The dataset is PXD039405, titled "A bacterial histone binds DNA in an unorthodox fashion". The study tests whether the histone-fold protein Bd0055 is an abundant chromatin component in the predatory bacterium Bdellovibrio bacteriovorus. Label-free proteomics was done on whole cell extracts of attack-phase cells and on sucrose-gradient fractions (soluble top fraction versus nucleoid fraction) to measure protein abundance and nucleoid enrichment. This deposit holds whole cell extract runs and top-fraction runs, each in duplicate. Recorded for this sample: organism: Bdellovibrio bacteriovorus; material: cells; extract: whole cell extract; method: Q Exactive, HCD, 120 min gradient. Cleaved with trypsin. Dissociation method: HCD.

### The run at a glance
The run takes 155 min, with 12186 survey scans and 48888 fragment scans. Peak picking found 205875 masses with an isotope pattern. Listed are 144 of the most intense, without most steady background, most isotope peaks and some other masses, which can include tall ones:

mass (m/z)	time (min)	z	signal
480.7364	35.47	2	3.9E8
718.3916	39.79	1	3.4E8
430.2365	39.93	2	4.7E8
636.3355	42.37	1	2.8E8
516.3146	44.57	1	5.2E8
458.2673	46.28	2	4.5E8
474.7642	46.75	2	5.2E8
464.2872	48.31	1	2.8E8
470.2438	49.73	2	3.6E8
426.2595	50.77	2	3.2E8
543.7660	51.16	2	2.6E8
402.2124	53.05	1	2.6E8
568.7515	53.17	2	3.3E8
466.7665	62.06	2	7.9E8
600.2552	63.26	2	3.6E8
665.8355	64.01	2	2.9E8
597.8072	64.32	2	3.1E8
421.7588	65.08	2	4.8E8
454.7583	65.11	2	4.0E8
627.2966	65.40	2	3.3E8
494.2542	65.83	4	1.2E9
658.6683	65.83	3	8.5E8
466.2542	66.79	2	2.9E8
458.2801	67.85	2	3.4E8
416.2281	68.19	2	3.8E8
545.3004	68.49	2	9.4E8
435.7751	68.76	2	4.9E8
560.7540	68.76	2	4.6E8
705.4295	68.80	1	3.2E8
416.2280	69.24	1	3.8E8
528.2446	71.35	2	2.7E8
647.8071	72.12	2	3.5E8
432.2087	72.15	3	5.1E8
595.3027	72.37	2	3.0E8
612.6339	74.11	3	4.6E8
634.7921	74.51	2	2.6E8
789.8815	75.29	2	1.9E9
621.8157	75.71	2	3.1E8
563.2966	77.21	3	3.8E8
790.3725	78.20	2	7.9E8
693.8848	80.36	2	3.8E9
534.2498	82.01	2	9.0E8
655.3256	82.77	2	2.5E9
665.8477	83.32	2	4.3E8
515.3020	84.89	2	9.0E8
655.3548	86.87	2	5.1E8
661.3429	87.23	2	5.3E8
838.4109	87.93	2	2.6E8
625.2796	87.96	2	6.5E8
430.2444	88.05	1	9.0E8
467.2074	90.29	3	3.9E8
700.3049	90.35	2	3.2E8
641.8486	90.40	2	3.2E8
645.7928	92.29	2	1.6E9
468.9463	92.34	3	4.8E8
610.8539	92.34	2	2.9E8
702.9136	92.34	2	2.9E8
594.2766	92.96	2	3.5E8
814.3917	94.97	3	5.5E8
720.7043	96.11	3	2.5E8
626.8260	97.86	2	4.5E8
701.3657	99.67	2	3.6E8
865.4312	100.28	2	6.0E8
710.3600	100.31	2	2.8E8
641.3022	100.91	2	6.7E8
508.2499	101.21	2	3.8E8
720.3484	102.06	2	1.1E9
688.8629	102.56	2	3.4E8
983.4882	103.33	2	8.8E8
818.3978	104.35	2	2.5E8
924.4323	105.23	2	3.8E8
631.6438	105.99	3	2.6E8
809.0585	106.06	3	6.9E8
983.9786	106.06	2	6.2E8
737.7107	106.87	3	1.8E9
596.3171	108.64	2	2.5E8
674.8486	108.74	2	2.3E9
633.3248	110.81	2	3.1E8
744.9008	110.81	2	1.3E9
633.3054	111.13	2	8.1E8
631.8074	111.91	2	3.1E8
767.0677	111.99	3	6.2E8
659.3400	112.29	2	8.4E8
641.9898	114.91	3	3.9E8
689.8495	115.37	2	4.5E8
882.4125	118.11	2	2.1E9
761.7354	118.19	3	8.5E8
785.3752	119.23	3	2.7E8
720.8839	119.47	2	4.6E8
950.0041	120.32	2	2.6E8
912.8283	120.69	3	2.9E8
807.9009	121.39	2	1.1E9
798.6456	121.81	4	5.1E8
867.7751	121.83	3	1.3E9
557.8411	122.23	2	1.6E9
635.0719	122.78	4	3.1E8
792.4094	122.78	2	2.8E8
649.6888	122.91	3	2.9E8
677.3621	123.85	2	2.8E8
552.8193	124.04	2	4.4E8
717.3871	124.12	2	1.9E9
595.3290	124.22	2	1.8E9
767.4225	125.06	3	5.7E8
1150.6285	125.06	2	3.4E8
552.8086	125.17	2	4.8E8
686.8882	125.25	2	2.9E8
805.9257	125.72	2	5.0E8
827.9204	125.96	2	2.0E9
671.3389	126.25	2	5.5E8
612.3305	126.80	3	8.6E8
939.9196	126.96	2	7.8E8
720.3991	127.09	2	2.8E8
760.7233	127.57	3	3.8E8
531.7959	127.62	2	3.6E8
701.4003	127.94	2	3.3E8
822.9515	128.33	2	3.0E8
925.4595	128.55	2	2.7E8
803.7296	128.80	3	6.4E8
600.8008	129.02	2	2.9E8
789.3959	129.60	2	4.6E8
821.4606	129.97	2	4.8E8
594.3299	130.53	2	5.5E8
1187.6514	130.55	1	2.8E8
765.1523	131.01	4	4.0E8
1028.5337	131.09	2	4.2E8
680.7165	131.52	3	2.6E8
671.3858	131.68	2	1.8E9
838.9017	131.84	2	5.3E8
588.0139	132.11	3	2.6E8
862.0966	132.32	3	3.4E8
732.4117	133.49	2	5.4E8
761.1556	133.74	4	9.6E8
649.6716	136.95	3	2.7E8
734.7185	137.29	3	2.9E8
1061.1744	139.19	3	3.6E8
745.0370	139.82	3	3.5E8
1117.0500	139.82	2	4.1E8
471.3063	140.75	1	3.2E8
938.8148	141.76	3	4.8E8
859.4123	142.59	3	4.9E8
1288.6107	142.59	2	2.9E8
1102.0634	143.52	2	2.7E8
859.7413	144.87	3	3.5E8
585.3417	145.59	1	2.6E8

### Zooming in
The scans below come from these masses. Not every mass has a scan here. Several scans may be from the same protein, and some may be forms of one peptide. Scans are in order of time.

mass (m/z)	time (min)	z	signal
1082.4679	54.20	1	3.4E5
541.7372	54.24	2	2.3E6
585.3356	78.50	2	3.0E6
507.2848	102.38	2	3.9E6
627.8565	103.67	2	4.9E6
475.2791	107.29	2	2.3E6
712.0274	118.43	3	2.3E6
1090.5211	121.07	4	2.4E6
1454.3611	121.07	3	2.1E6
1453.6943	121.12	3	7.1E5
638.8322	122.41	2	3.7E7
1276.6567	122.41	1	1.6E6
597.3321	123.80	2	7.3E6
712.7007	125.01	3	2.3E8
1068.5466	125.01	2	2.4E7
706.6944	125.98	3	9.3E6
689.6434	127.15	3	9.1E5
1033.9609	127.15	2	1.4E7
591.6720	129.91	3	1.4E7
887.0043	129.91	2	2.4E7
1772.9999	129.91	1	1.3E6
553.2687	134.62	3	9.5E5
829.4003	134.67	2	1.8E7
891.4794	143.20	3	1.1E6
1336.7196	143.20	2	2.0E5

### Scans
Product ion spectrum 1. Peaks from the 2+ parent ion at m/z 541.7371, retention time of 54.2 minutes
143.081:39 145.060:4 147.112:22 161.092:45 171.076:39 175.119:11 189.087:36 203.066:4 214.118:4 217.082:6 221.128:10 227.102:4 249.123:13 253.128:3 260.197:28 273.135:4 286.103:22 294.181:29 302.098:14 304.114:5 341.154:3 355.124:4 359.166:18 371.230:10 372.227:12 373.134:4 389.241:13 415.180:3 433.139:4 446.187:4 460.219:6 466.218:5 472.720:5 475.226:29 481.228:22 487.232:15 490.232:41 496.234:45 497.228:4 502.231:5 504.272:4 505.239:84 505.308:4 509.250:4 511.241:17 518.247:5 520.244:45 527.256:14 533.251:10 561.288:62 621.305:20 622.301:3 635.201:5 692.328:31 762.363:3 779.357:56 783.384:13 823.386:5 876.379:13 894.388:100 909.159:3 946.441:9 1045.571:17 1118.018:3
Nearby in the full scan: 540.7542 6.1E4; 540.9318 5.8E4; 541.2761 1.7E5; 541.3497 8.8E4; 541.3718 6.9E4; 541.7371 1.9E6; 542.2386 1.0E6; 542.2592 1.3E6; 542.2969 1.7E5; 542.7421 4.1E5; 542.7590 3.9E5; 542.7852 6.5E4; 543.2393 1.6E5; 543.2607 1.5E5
Annotation:
147.112: y1 +K
260.197: y2 +L
389.241: y3 +E
561.288: y5 +GD
692.328: y6 +M
779.357: y7 +S
894.388: y8 +D
189.087: b2 +ST
304.114: b3 +D
371.230: y3-H2O
876.379: y8-H2O
171.076: b2-H2O
286.103: b3-H2O
373.134: b4-H2O
161.092: a2
203.066: int(DS)
217.082: int(TD)
302.098: int(GDE)
415.180: int(GDEL)
433.139: int(MGDE)
Best candidate: STDSMGDELK, 99%

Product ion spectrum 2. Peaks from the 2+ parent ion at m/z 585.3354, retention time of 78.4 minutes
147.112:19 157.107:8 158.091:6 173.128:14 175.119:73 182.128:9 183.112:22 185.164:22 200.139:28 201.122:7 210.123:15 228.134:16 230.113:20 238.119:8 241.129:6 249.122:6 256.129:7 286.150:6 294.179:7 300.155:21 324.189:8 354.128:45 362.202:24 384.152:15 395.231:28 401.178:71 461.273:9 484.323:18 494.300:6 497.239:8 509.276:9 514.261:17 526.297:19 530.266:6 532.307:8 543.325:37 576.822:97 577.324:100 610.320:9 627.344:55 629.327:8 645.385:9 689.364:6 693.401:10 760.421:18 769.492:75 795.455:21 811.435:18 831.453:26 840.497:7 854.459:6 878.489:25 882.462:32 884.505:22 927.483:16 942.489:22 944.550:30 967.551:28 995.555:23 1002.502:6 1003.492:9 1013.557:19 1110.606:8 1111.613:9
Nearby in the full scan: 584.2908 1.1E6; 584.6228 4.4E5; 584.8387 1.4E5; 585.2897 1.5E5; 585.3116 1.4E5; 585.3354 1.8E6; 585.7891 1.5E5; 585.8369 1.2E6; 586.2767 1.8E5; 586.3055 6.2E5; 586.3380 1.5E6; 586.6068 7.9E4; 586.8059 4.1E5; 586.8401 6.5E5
Annotation:
175.119: y1 +R
543.325: y5
769.492: y7 +LI
884.505: y8 +D
1013.557: y9 +E
286.150: b2 +RE
401.178: b3 +D
514.261: b4 +L
627.344: b5 +I
811.435: b7 +PS
882.462: b8 +A
995.555: b9 +L
157.107: y1-H2O
158.091: y1-NH3
526.297: y5-NH3
384.152: b3-NH3
497.239: b4-NH3
610.320: b5-NH3
967.551: a9
576.822: precursor-NH3(2+)
238.119: int(PSA-H2O)
256.129: int(PSA)
577.324: precursor-NH3(2+) iso1
Best candidate: REDLIPSALR, 99%
Another precursor seems to contribute: TQM(+15.99)TSIVTFK/2 at m/z 586.31, with y1 147.112, b2 230.113, y2 294.179, y3 395.231, y4 494.300, y7 795.455, y8 942.489

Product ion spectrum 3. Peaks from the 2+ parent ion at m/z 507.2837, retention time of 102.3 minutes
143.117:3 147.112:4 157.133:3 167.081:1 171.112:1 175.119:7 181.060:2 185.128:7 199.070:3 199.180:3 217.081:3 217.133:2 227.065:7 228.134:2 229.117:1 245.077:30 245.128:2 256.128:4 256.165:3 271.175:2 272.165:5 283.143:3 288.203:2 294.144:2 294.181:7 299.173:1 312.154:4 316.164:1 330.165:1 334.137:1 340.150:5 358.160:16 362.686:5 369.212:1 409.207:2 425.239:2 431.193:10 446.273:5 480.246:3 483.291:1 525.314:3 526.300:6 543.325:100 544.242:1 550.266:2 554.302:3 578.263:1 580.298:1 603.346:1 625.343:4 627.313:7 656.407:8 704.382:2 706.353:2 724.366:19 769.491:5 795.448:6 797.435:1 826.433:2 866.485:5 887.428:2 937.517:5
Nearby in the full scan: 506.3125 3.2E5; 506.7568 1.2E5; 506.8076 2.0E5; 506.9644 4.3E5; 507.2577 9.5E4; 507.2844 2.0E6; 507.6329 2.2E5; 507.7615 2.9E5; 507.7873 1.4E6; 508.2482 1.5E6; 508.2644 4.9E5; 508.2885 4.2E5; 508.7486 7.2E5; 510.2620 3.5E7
Against scan 2, the neutral mass is about 156.10 Da lighter. Recurring here: that scan's y1, y5 and y7. Moved by the same mass: that scan's b3 to 245.077 (b2 here), b4 to 358.160 (b3 here).
Annotation:
175.119: y1 +R
288.203: y2 +L
446.273: y4 +SA
543.325: y5 +P
272.165: y5(2+)
656.407: y6 +I
769.491: y7 +L
245.077: b2 +ED
358.160: b3 +L
271.175: y2-NH3
525.314: y5-H2O
526.300: y5-NH3
227.065: b2-H2O
340.150: b3-H2O
217.081: a2
330.165: a3
229.117: int(DL)
256.128: int(PSA)
369.212: int(IPSA)
Best candidate: EDLIPSALR, 99%
Another precursor seems to contribute: LAAVGGLAAGIAHEIR/3 at m/z 506.96, with b2 185.128, b3 256.165, y4 554.302, y5 625.343, y7 795.448, y8 866.485, y9 937.517

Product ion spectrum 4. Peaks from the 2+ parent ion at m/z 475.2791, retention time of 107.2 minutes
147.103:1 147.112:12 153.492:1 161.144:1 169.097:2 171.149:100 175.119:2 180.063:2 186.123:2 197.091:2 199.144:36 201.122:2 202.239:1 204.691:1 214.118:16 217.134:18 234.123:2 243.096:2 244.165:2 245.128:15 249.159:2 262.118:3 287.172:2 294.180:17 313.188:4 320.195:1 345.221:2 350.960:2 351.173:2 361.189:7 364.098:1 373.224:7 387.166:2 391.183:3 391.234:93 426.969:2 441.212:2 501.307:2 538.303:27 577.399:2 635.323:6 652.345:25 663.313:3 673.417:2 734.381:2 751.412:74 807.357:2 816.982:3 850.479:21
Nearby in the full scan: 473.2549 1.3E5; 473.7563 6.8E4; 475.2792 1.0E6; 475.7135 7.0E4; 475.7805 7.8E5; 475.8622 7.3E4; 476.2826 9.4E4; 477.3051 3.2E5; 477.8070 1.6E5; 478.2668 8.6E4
Annotation:
147.112: y1 +K
294.180: y2 +F
391.234: y3 +P
538.303: y4 +F
652.345: y5 +N
751.412: y6 +V
850.479: y7 +V
199.144: b2 +VV
373.224: y3-H2O
635.323: y5-NH3
734.381: y6-NH3
171.149: a2
186.123: int(VN-CO)
214.118: int(VN)
217.134: int(FP-CO)
234.123: int(NF-CO)
245.128: int(FP)
262.118: int(NF)
313.188: int(VVN)
361.189: int(VNF)
Best candidate: VVVNFPFK, 99%

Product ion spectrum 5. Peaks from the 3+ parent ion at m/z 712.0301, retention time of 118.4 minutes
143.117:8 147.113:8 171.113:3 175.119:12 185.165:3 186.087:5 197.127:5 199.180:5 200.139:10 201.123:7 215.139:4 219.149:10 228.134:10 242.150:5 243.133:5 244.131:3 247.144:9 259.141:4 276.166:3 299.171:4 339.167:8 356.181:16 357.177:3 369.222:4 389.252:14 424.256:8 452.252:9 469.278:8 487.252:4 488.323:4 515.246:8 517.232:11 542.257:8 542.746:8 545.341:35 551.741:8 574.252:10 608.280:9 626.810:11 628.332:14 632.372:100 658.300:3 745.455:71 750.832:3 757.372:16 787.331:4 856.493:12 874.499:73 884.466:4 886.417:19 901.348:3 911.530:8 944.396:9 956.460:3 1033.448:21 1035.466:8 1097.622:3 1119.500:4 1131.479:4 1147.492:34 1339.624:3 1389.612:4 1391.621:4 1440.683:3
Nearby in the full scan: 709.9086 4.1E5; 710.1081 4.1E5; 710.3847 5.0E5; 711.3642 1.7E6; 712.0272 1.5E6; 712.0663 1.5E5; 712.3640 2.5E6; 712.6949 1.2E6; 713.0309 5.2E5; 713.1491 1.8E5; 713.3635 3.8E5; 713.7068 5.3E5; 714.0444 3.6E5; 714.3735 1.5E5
Annotation:
175.119: y1 +R
276.166: y2 +T
389.252: y3 +I
488.323: y4 +V
545.341: y5 +G
632.372: y6 +S
745.455: y7 +I
874.499: y8 +E
247.144: b2 +VF
515.246: b4 +MH
628.332: b5 +L
757.372: b6 +E
886.417: b7 +E
1033.448: b8 +M(+15.99)
517.232: b8(2+)
1147.492: b9 +N
574.252: b9(2+)
1389.612: b11 +LE
259.141: y2-NH3
856.493: y8-H2O
219.149: a2
487.252: a4
1119.500: a9
197.127: int(IT-H2O)
200.139: int(NL-CO)
201.123: int(IS)
215.139: int(IT)
228.134: int(NL)
243.133: int(LE)
244.131: int(SGV)
339.167: int(NLE-H2O)
357.177: int(NLE)
Best candidate: VFMHLEEM(+15.99)NLEISGVITR, 99%

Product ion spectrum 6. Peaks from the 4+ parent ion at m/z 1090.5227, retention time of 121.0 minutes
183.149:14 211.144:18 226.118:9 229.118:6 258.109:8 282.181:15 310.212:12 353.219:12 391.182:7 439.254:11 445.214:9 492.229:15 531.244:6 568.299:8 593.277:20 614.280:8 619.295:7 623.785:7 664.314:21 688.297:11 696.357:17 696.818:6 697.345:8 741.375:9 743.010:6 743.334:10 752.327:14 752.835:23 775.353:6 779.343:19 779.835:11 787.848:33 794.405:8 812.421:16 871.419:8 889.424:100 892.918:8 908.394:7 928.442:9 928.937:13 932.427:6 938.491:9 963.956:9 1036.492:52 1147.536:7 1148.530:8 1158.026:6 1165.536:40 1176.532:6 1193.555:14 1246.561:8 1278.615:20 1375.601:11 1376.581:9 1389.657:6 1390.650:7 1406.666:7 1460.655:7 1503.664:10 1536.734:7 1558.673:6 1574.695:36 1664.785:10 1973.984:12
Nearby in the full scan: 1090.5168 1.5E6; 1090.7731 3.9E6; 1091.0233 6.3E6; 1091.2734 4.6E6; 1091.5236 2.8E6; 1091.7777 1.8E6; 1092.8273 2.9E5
Annotation:
391.182: y3 +DEK
492.229: y4 +T
593.277: y5 +T
664.314: y6 +A
889.424: y8 +PQ
445.214: y8(2+)
1036.492: y9 +F
1165.536: y10 +E
1278.615: y11 +L
1406.666: y12 +Q
1664.785: y14 +EE
1973.984: y17 +PIV
932.427: b8
1246.561: b11 +NEA
623.785: b11(2+)
1375.601: b12 +E
688.297: b12(2+)
1503.664: b13 +Q
752.327: b13(2+)
1574.695: b14 +A
787.848: b14(2+)
892.918: b16(2+) +PL
928.442: b17(2+) +A
963.956: b18(2+) +A
1158.026: b22(2+)
1193.555: b23(2+) +A
775.353: y7-NH3
871.419: y8-H2O
1147.536: y10-H2O
1148.530: y10-NH3
1389.657: y12-NH3
743.334: b13-H2O(2+)
779.343: b14-NH3(2+)
183.149: int(PL-CO)
211.144: int(PL)
226.118: int(PQ)
229.118: int(VE)
258.109: int(EQ)
282.181: int(APL)
310.212: int(PIV)
353.219: int(APLA)
439.254: int(PIVE)
568.299: int(PIVEE)
614.280: int(PQATTD)
696.357: int(PIVEEQ)
752.835: b13(2+) iso1
928.937: b17(2+) iso1
1390.650: y12-NH3 iso1
Best candidate: NPQQQAHQNEAEQAPLAASTEAAPIVEEQLEFPQATTDEK, 99%

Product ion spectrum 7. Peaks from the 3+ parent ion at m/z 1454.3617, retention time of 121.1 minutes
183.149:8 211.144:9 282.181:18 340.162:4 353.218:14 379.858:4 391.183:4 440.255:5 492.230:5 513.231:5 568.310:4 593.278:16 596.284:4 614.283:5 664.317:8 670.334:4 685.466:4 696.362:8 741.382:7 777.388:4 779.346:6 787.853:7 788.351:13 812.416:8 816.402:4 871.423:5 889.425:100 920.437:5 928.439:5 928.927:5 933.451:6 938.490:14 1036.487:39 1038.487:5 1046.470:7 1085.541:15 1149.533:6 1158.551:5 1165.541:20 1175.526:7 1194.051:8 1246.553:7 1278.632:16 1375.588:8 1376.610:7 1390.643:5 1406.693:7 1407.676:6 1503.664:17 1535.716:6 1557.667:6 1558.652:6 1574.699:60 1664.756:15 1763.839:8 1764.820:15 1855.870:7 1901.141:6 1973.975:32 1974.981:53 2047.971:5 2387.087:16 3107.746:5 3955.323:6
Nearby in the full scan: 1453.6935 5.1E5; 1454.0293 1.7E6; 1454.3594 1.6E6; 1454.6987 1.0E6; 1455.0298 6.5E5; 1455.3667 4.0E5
Annotation:
391.183: y3 +DEK
492.230: y4 +T
593.278: y5 +T
664.317: y6 +A
889.425: y8 +PQ
1036.487: y9 +F
1165.541: y10 +E
1278.632: y11 +L
1406.693: y12 +Q
1535.716: y13 +E
1664.756: y14 +E
1763.839: y15 +V
1973.975: y17 +PI
340.162: b3 +NPQ
596.284: b5 +QQ
1046.470: b9
1175.526: b10 +E
1246.553: b11 +A
1375.588: b12 +E
1503.664: b13 +Q
1574.699: b14 +A
787.853: b14(2+)
1855.870: b17 +PLA
928.439: b17(2+)
871.423: y8-H2O
1557.667: b14-NH3
779.346: b14-NH3(2+)
1149.533: b22-NH3(2+)
183.149: int(PL-CO)
211.144: int(PL)
282.181: int(APL)
353.218: int(APLA)
614.283: int(PQATTD)
696.362: int(PIVEEQ)
788.351: b14(2+) iso1
1974.981: y17 iso1
Best candidate: NPQQQAHQNEAEQAPLAASTEAAPIVEEQLEFPQATTDEK as its M+2 isotope, 99%

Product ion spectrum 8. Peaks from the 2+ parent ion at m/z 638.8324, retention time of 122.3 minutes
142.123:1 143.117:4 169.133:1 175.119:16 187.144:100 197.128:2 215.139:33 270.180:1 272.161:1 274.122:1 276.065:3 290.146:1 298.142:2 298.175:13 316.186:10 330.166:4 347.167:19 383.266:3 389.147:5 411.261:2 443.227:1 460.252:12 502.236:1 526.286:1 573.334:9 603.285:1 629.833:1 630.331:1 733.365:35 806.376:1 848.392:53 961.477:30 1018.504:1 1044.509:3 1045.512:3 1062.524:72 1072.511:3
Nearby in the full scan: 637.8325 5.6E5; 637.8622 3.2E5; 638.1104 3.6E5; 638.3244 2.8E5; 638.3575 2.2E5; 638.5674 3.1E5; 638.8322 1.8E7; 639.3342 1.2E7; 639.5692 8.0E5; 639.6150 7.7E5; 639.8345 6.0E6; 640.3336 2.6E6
Annotation:
175.119: y1 +R
290.146: y2 +D
347.167: y3 +G
460.252: y4 +I
573.334: y5 +L
733.365: y6 +C(+57.02)
848.392: y7 +D
961.477: y8 +L
1062.524: y9 +T
215.139: b2 +TL
316.186: b3 +T
443.227: y4-NH3
1044.509: y9-H2O
197.128: b2-H2O
298.175: b3-H2O
411.261: b4-H2O
526.286: b5-H2O
187.144: a2
274.122: int(C(+57.02)L)
276.065: int(DC(+57.02))
330.166: int(TLD)
389.147: int(LDC(+57.02))
502.236: int(LDC(+57.02)L)
1045.512: y9-H2O iso1
Best candidate: TLTLDC(+57.02)LIGDR, 99%

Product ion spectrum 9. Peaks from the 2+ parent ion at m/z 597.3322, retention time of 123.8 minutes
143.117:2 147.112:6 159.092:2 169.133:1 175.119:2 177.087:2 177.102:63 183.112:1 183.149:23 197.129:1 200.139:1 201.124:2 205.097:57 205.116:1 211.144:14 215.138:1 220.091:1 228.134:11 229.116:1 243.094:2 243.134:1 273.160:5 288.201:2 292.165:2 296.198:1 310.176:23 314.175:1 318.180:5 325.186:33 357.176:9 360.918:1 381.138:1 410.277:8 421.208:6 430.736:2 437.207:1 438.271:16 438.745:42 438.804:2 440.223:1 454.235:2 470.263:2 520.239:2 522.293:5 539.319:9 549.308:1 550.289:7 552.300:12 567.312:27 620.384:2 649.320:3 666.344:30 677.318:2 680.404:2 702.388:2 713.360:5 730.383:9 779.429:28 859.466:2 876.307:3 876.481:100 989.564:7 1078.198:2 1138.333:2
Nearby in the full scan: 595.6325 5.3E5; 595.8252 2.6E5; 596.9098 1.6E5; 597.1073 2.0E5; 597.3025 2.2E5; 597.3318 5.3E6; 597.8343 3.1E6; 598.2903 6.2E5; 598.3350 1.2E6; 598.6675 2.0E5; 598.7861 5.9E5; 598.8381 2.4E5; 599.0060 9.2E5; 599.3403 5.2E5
Annotation:
147.112: y1 +K
310.176: y2 +Y
552.300: y4 +LE
666.344: y5 +N
779.429: y6 +L
876.481: y7 +P
438.745: y7(2+)
989.564: y8 +L
205.097: b2 +GF
318.180: b3 +L
292.165: y2-H2O
421.208: y3-H2O
649.320: y5-NH3
177.102: a2
183.149: int(LP-CO)
200.139: int(LN-CO)
211.144: int(LP)
215.138: int(LE-CO)
228.134: int(LN)
243.134: int(LE)
325.186: int(PLN)
357.176: int(NLE)
438.271: int(LPLN)
470.263: int(LNLE)
520.239: int(NLEY)
567.312: int(PLNLE)
Best candidate: GFLPLNLEYK, 99%

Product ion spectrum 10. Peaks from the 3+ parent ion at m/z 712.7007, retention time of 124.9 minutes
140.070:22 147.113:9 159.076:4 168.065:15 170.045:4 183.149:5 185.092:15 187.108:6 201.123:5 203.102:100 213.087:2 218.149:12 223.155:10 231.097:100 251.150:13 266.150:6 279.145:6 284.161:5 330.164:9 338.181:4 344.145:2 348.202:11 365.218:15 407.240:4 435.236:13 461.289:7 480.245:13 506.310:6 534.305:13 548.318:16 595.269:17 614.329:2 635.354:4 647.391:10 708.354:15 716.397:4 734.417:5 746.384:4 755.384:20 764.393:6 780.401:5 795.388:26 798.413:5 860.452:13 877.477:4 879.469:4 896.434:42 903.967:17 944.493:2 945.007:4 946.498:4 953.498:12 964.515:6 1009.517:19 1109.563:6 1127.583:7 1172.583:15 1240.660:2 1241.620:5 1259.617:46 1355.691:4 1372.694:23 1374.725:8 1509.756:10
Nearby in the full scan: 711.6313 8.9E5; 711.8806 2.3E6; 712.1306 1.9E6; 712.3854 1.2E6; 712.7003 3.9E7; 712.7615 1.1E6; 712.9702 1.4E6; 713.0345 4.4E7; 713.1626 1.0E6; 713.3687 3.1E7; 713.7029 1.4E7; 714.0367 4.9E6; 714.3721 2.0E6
Annotation:
147.113: y1 +K
218.149: y2 +A
365.218: y3 +F
480.245: y4 +D
595.269: y5 +D
708.354: y6 +L
795.388: y7 +S
896.434: y8 +T
1009.517: y9 +L
1172.583: y10 +Y
1259.617: y11 +S
1372.694: y12 +I
1509.756: y13 +H
755.384: y13(2+)
860.452: y15(2+) +PI
903.967: y16(2+) +S
953.498: y17(2+) +V
231.097: b2 +TE
330.164: b3 +V
764.393: b7
877.477: b8 +I
964.515: b9 +S
1127.583: b10 +Y
1240.660: b11 +L
201.123: y2-NH3
944.493: y17-H2O(2+)
213.087: b2-H2O
746.384: b7-H2O
946.498: b9-H2O
1109.563: b10-H2O
203.102: a2
185.092: int(SP)
187.108: int(VS)
223.155: int(IH-CO)
251.150: int(IH)
266.150: int(VSP-H2O)
284.161: int(VSP)
338.181: int(HIS)
344.145: int(LDD)
348.202: int(PIH)
435.236: int(SPIH)
461.289: int(PIHI)
548.318: int(PIHIS)
Best candidate: TEVSPIHISYLTSLDDFAK, 99%

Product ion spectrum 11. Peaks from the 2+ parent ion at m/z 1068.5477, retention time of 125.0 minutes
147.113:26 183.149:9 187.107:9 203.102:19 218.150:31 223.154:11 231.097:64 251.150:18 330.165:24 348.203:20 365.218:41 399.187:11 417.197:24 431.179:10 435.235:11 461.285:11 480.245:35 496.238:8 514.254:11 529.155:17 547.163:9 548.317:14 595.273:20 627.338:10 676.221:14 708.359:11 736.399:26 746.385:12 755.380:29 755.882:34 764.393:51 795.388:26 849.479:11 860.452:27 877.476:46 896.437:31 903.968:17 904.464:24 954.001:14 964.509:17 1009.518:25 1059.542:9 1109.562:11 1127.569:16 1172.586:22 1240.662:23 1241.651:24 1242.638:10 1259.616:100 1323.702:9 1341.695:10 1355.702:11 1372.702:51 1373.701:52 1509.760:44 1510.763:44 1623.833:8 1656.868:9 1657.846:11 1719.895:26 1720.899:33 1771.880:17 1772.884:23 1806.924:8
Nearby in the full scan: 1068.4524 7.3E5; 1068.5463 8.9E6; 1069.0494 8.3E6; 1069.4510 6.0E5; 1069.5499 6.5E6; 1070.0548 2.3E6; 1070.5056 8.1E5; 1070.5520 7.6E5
Same neutral mass as scan 10, in a different charge state and at about the same time. The peaks in common include that scan's y9, y10, y11, y12, y13, y13(2+), y15(2+) and y16(2+).
Annotation:
147.113: y1 +K
218.150: y2 +A
365.218: y3 +F
480.245: y4 +D
595.273: y5 +D
708.359: y6 +L
795.388: y7 +S
896.437: y8 +T
1009.518: y9 +L
1172.586: y10 +Y
1259.616: y11 +S
1372.702: y12 +I
1509.760: y13 +H
755.380: y13(2+)
1719.895: y15 +PI
860.452: y15(2+)
1806.924: y16 +S
903.968: y16(2+)
231.097: b2 +TE
330.165: b3 +V
417.197: b4 +S
514.254: b5 +P
627.338: b6 +I
764.393: b7 +H
877.476: b8 +I
964.509: b9 +S
1127.569: b10 +Y
1240.662: b11 +L
1341.695: b12 +T
1656.868: b15 +SLD
1771.880: b16 +D
399.187: b4-H2O
496.238: b5-H2O
746.385: b7-H2O
1109.562: b10-H2O
1323.702: b12-H2O
203.102: a2
736.399: a7
849.479: a8
1059.542: precursor-H2O(2+)
187.107: int(VS)
223.154: int(IH-CO)
251.150: int(IH)
348.203: int(PIH)
431.179: int(SLDD)
435.235: int(SPIH)
461.285: int(PIHI)
548.317: int(PIHIS)
755.882: y13(2+) iso1
904.464: y16(2+) iso1
1373.701: y12 iso1
1510.763: y13 iso1
1720.899: y15 iso1
1772.884: b16 iso1
Best candidate: TEVSPIHISYLTSLDDFAK, 99%

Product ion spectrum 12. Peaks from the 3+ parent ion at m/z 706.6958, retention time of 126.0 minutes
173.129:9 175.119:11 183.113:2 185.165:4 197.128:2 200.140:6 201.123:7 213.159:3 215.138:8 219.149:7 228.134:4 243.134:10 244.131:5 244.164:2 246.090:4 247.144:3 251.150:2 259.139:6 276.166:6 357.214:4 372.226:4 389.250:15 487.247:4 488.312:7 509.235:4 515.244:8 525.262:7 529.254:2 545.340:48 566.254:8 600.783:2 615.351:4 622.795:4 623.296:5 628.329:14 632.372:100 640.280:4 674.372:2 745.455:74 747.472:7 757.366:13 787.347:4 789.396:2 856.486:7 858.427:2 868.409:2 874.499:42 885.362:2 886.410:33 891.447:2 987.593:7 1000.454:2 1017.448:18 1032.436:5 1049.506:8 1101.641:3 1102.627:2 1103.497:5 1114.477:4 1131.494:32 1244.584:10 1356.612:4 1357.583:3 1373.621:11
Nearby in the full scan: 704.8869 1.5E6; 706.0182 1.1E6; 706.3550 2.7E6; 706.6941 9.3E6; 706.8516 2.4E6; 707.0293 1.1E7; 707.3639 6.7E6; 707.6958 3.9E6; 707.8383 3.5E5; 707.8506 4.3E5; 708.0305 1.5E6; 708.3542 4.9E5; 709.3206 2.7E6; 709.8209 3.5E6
Compared with scan 5, the neutral mass is about 16.00 Da lighter. Shared peaks include that scan's y1, y2, y3, y4, y5, y6, y7 and y8. Shifted by that mass, divided by the ion's charge: scan 5's b8 to 1017.448, b8(2+) to 509.235, b9 to 1131.494, b9(2+) to 566.254, b11 to 1373.621.
Annotation:
175.119: y1 +R
276.166: y2 +T
389.250: y3 +I
488.312: y4 +V
545.340: y5 +G
632.372: y6 +S
745.455: y7 +I
874.499: y8 +E
987.593: y9 +L
247.144: b2 +VF
515.244: b4 +MH
628.329: b5 +L
757.366: b6 +E
886.410: b7 +E
1017.448: b8 +M
509.235: b8(2+)
1131.494: b9 +N
566.254: b9(2+)
1244.584: b10 +L
622.795: b10(2+)
1373.621: b11 +E
259.139: y2-NH3
372.226: y3-NH3
615.351: y6-NH3
856.486: y8-H2O
868.409: b7-H2O
1114.477: b9-NH3
1356.612: b11-NH3
219.149: a2
487.247: a4
1103.497: a9
173.129: int(IS-CO)
183.113: int(IS-H2O)
185.165: int(VI-CO)
197.128: int(IT-H2O)
200.140: int(NL-CO)
201.123: int(IS)
213.159: int(VI)
215.138: int(IT)
228.134: int(NL)
243.134: int(LE)
244.131: int(SGV)
246.090: int(MN)
251.150: int(HL)
357.214: int(ISGV)
623.296: b10(2+) iso1
Best candidate: VFMHLEEMNLEISGVITR, 99%

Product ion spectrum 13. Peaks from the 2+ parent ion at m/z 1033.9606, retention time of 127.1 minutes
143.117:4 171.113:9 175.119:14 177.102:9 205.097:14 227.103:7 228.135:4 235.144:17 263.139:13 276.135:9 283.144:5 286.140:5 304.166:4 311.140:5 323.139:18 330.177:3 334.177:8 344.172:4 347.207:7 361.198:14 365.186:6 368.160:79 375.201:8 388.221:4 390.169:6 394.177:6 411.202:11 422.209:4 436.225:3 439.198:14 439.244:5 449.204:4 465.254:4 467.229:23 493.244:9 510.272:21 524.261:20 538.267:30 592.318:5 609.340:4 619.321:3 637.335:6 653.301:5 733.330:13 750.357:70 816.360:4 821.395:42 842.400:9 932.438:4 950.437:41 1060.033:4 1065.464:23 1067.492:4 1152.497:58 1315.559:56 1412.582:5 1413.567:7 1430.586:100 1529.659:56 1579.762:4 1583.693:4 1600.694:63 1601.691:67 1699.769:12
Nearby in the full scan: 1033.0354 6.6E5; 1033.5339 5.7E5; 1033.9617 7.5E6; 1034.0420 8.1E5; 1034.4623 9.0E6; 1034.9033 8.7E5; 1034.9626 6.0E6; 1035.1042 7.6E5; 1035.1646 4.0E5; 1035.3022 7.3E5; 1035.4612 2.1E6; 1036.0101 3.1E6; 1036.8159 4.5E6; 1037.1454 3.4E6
Annotation:
175.119: y1 +R
361.198: y2 +W
524.261: y3 +Y
653.301: y4 +E
750.357: y5 +P
821.395: y6 +A
950.437: y7 +E
1065.464: y8 +D
1152.497: y9 +S
1315.559: y10 +Y
1430.586: y11 +D
1529.659: y12 +V
1600.694: y13 +A
1699.769: y14 +V
205.097: b2 +GF
368.160: b3 +Y
467.229: b4 +V
538.267: b5 +A
637.335: b6 +V
344.172: y2-NH3
733.330: y5-NH3
1412.582: y11-H2O
1413.567: y11-NH3
619.321: b6-H2O
177.102: a2
510.272: a5
609.340: a6
143.117: int(VA-CO)
171.113: int(VA)
227.103: int(PE)
235.144: int(YV-CO)
263.139: int(YV)
283.144: int(FY-CO)
286.140: int(AVD)
311.140: int(FY)
334.177: int(YVA)
390.169: int(PEY)
449.204: int(AVDY)
1601.691: y13 iso1
Best candidate: GFYVAVDYSDEAPEYWR, 99%

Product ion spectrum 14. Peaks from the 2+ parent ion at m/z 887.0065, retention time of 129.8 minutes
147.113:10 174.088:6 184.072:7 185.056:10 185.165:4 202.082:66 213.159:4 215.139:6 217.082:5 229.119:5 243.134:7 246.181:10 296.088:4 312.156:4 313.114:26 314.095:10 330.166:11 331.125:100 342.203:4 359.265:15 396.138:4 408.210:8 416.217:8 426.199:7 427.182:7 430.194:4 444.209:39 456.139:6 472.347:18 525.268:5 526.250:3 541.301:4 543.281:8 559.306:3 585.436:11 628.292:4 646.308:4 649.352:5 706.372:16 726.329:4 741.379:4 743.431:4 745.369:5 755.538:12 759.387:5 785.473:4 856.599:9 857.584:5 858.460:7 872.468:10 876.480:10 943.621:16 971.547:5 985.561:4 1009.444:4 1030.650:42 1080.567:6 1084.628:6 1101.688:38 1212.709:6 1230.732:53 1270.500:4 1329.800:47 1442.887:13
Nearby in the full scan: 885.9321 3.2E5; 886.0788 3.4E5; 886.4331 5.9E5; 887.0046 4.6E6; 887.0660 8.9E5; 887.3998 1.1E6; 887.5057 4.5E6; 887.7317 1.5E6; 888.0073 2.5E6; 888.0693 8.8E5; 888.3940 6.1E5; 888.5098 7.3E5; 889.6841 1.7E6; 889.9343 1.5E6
Annotation:
147.113: y1 +K
246.181: y2 +V
359.265: y3 +L
472.347: y4 +L
585.436: y5 +L
755.538: y7 +GL
943.621: y9 +ST
1030.650: y10 +S
1101.688: y11 +A
1230.732: y12 +E
1329.800: y13 +V
1442.887: y14 +I
202.082: b2 +NS
331.125: b3 +E
444.209: b4 +I
543.281: b5 +V
1212.709: y12-H2O
184.072: b2-H2O
185.056: b2-NH3
313.114: b3-H2O
314.095: b3-NH3
426.199: b4-H2O
427.182: b4-NH3
525.268: b5-H2O
526.250: b5-NH3
726.329: b7-NH3
174.088: a2
416.217: a4
185.165: int(IV-CO)
213.159: int(IV)
215.139: int(EI-CO)
217.082: int(SE)
229.119: int(VE)
243.134: int(EI)
312.156: int(SEI-H2O)
330.166: int(SEI)
342.203: int(EIV)
Best candidate: NSEIVEASSTGLLLLVK, 99%

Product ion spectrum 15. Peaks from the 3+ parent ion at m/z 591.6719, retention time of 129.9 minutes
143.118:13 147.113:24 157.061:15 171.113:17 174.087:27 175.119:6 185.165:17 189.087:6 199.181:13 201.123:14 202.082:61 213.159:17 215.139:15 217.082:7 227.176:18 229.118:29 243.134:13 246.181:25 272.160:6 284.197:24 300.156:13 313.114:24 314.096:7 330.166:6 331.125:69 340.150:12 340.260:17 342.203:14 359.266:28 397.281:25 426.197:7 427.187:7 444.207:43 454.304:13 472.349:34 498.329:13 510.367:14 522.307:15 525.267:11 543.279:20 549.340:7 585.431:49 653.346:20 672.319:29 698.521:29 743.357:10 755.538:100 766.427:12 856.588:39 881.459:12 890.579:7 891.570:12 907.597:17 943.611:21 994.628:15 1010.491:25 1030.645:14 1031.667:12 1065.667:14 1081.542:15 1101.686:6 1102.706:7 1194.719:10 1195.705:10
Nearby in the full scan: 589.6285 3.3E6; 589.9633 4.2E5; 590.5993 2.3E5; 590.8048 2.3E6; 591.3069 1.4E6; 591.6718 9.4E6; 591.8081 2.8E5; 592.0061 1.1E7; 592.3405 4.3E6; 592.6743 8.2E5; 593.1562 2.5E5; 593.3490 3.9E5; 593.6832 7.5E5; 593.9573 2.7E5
The same neutral mass as scan 14, at another charge and at about the same time. Shared peaks include scan 14's y2, y3, y4, y5, y7, y9, y10 and y11.
Annotation:
147.113: y1 +K
246.181: y2 +V
359.266: y3 +L
472.349: y4 +L
585.431: y5 +L
698.521: y6 +L
755.538: y7 +G
856.588: y8 +T
943.611: y9 +S
1030.645: y10 +S
1101.686: y11 +A
202.082: b2 +NS
331.125: b3 +E
444.207: b4 +I
543.279: b5 +V
672.319: b6 +E
743.357: b7 +A
313.114: b3-H2O
314.096: b3-NH3
426.197: b4-H2O
427.187: b4-NH3
525.267: b5-H2O
174.087: a2
185.165: int(IV-CO)
189.087: int(ST)
199.181: int(LL-CO)
201.123: int(VE-CO)
213.159: int(IV)
215.139: int(EI-CO)
217.082: int(SE)
227.176: int(LL)
229.118: int(VE)
243.134: int(EI)
272.160: int(TGL)
284.197: int(GLL)
330.166: int(SEI)
340.260: int(LLL)
342.203: int(EIV)
397.281: int(GLLL)
Best candidate: NSEIVEASSTGLLLLVK, 99%
Another precursor seems to contribute: VAEDLMSLFR/2 at m/z 590.80, with b2 171.113, y1 175.119, b3 300.156, y4 522.307, y5 653.346, y6 766.427, y7 881.459, y8 1010.491

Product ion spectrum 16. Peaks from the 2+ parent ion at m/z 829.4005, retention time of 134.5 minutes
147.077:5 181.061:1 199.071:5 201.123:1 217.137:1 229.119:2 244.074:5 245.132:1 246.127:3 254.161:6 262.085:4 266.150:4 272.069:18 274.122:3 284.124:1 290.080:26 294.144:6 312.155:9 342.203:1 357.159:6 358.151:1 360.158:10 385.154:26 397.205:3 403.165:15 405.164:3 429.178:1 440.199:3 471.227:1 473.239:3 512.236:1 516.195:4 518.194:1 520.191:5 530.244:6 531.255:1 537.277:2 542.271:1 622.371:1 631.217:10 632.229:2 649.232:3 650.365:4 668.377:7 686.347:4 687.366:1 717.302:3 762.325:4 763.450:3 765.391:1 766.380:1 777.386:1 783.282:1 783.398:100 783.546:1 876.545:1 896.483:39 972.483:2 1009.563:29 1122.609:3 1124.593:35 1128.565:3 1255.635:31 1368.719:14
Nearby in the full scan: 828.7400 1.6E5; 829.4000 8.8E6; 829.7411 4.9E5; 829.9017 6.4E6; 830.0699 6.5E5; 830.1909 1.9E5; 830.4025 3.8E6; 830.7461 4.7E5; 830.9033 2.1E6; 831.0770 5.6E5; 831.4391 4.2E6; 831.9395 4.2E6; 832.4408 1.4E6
Annotation:
530.244: y5
686.347: y6 +R
783.398: y7 +P
896.483: y8 +L
1009.563: y9 +L
1124.593: y10 +D
1255.635: y11 +M
1368.719: y12 +L
290.080: b2 +EC(+57.02)
403.165: b3 +L
649.232: b5 +MD
229.119: y2-H2O
512.236: y5-H2O
765.391: y7-H2O
766.380: y7-NH3
272.069: b2-H2O
385.154: b3-H2O
516.195: b4-H2O
631.217: b5-H2O
262.085: a2
217.137: int(LM-CO)
245.132: int(LM)
246.127: int(C(+57.02)L-CO)
254.161: int(PR)
274.122: int(C(+57.02)L)
284.124: int(PGE)
342.203: int(DLL)
360.158: int(LMD)
397.205: int(PGEL)
405.164: int(C(+57.02)LM)
473.239: int(LMDL)
520.191: int(C(+57.02)LMD)
537.277: int(PRPGE)
650.365: int(PRPGEL)
Best candidate: EC(+57.02)LMDLLPRPGELD, 99%

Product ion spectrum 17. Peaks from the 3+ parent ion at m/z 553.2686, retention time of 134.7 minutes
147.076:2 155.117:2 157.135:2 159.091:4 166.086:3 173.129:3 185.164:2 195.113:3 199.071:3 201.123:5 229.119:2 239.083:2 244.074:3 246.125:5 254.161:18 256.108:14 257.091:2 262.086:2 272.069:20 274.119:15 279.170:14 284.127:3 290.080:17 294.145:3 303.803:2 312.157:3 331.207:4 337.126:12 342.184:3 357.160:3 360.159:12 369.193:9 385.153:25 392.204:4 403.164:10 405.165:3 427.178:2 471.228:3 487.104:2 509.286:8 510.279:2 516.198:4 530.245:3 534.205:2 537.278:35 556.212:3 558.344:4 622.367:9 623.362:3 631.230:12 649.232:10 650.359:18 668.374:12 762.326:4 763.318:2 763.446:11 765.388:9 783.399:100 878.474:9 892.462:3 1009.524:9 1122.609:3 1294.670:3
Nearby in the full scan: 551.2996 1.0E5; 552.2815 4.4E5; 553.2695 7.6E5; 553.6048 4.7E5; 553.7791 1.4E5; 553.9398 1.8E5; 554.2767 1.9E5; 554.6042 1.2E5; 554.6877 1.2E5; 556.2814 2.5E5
Same neutral mass as scan 16, in a different charge state and at about the same time. The peaks in common include that scan's b2, b3, b5, y5 and y7.
Annotation:
530.245: y5
783.399: y7 +PR
392.204: y7(2+)
290.080: b2 +EC(+57.02)
403.164: b3 +L
534.205: b4 +M
649.232: b5 +D
229.119: y2-H2O
765.388: y7-H2O
878.474: y8-H2O
272.069: b2-H2O
385.153: b3-H2O
516.198: b4-H2O
262.086: a2
246.125: int(C(+57.02)L-CO)
254.161: int(PR)
274.119: int(C(+57.02)L)
360.159: int(LMD)
405.165: int(C(+57.02)LM)
537.278: int(PRPGE)
650.359: int(PRPGEL)
Best candidate: EC(+57.02)LMDLLPRPGELD, 99%

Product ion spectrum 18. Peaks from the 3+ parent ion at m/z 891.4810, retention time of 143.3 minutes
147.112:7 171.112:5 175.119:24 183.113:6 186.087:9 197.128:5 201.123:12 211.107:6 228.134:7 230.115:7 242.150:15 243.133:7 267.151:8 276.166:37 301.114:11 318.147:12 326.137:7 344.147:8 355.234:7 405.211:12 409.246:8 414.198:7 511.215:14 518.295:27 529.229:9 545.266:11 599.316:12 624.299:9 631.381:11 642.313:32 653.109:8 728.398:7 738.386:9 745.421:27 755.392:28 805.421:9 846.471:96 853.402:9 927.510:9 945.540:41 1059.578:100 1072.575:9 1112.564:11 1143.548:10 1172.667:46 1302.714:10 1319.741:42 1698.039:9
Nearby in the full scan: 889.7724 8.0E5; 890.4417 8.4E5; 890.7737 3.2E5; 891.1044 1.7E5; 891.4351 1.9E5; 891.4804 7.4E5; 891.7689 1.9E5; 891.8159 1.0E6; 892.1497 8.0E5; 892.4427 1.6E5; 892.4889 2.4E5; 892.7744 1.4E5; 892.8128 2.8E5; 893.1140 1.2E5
Annotation:
175.119: y1 +R
276.166: y2 +T
405.211: y3 +E
518.295: y4 +L
631.381: y5 +I
745.421: y6 +N
846.471: y7 +T
945.540: y8 +V
1059.578: y9 +N
1172.667: y10 +L
1319.741: y11 +F
344.147: b3 +EVD
529.229: b5 +GQ
642.313: b6 +I
755.392: b7 +I
1112.564: b11
728.398: y6-NH3
1302.714: y11-NH3
211.107: b2-H2O
326.137: b3-H2O
511.215: b5-H2O
624.299: b6-H2O
201.123: a2
171.112: int(GL)
186.087: int(GQ)
228.134: int(LN)
230.115: int(QT)
242.150: int(QI)
243.133: int(LE)
301.114: int(DGQ)
355.234: int(QII)
414.198: int(DGQI)
Best candidate: EVDGQIIQTAGLQFLNVTNILETR, 99%

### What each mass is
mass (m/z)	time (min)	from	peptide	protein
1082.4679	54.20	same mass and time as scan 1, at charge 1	STDSMGDELK	tatB
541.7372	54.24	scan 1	STDSMGDELK	tatB
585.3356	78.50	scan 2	REDLIPSALR	PilZ domain-containing protein (Q6MH26)
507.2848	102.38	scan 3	EDLIPSALR	PilZ domain-containing protein (Q6MH26)
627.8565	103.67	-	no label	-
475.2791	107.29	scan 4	VVVNFPFK	PilZ domain-containing protein (Q6MJQ3)
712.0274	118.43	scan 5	VFMHLEEM(+15.99)NLEISGVITR	PilZ domain-containing protein (Q6MH26)
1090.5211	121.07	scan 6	NPQQQAHQNEAEQAPLAASTEAAPIVEEQLEFPQATTDEK	tatB
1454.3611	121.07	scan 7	NPQQQAHQNEAEQAPLAASTEAAPIVEEQLEFPQATTDEK as its M+2 isotope	tatB
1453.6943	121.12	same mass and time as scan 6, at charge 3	NPQQQAHQNEAEQAPLAASTEAAPIVEEQLEFPQATTDEK	tatB
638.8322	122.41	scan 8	TLTLDC(+57.02)LIGDR	PilZ domain-containing protein (Q6MH26)
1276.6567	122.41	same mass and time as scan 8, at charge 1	TLTLDC(+57.02)LIGDR	PilZ domain-containing protein (Q6MH26)
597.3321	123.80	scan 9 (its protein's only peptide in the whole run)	GFLPLNLEYK	Uncharacterized protein (Q6MHN5) (rests on one peptide)
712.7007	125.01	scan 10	TEVSPIHISYLTSLDDFAK	PilZ domain-containing protein (Q6MH26)
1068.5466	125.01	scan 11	TEVSPIHISYLTSLDDFAK	PilZ domain-containing protein (Q6MH26)
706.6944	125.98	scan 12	VFMHLEEMNLEISGVITR	PilZ domain-containing protein (Q6MH26)
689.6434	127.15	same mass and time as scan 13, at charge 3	GFYVAVDYSDEAPEYWR	PilZ domain-containing protein (Q6MH26)
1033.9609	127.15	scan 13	GFYVAVDYSDEAPEYWR	PilZ domain-containing protein (Q6MH26)
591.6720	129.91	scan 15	NSEIVEASSTGLLLLVK	PilZ domain-containing protein (Q6MH26)
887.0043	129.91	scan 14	NSEIVEASSTGLLLLVK	PilZ domain-containing protein (Q6MH26)
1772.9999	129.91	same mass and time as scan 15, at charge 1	NSEIVEASSTGLLLLVK	PilZ domain-containing protein (Q6MH26)
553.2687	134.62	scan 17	EC(+57.02)LMDLLPRPGELD	PilZ domain-containing protein (Q6MH26)
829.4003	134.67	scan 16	EC(+57.02)LMDLLPRPGELD	PilZ domain-containing protein (Q6MH26)
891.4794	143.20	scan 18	EVDGQIIQTAGLQFLNVTNILETR	PilZ domain-containing protein (Q6MJQ3)
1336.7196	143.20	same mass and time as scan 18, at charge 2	EVDGQIIQTAGLQFLNVTNILETR	PilZ domain-containing protein (Q6MJQ3)

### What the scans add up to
- Scans 1, 6 and 7: 2 peptides of Putative sec-independent protein translocase protein (tatB, Q6MGQ8). These scans cover residues 42-51 and 72-111 of its 118 residues.
- Scans 2, 3, 5, 8, 10, 11, 12, 13, 14, 15, 16 and 17: 8 peptides of PilZ domain-containing protein (Bd3737, Q6MH26). These scans cover residues 14-32, 36-62, 64-92 and 100-130 of its 130 residues.
- Scans 4 and 18: 2 peptides of PilZ domain-containing protein (Bd2717, Q6MJQ3). These scans cover residues 74-81 and 193-216 of its 238 residues.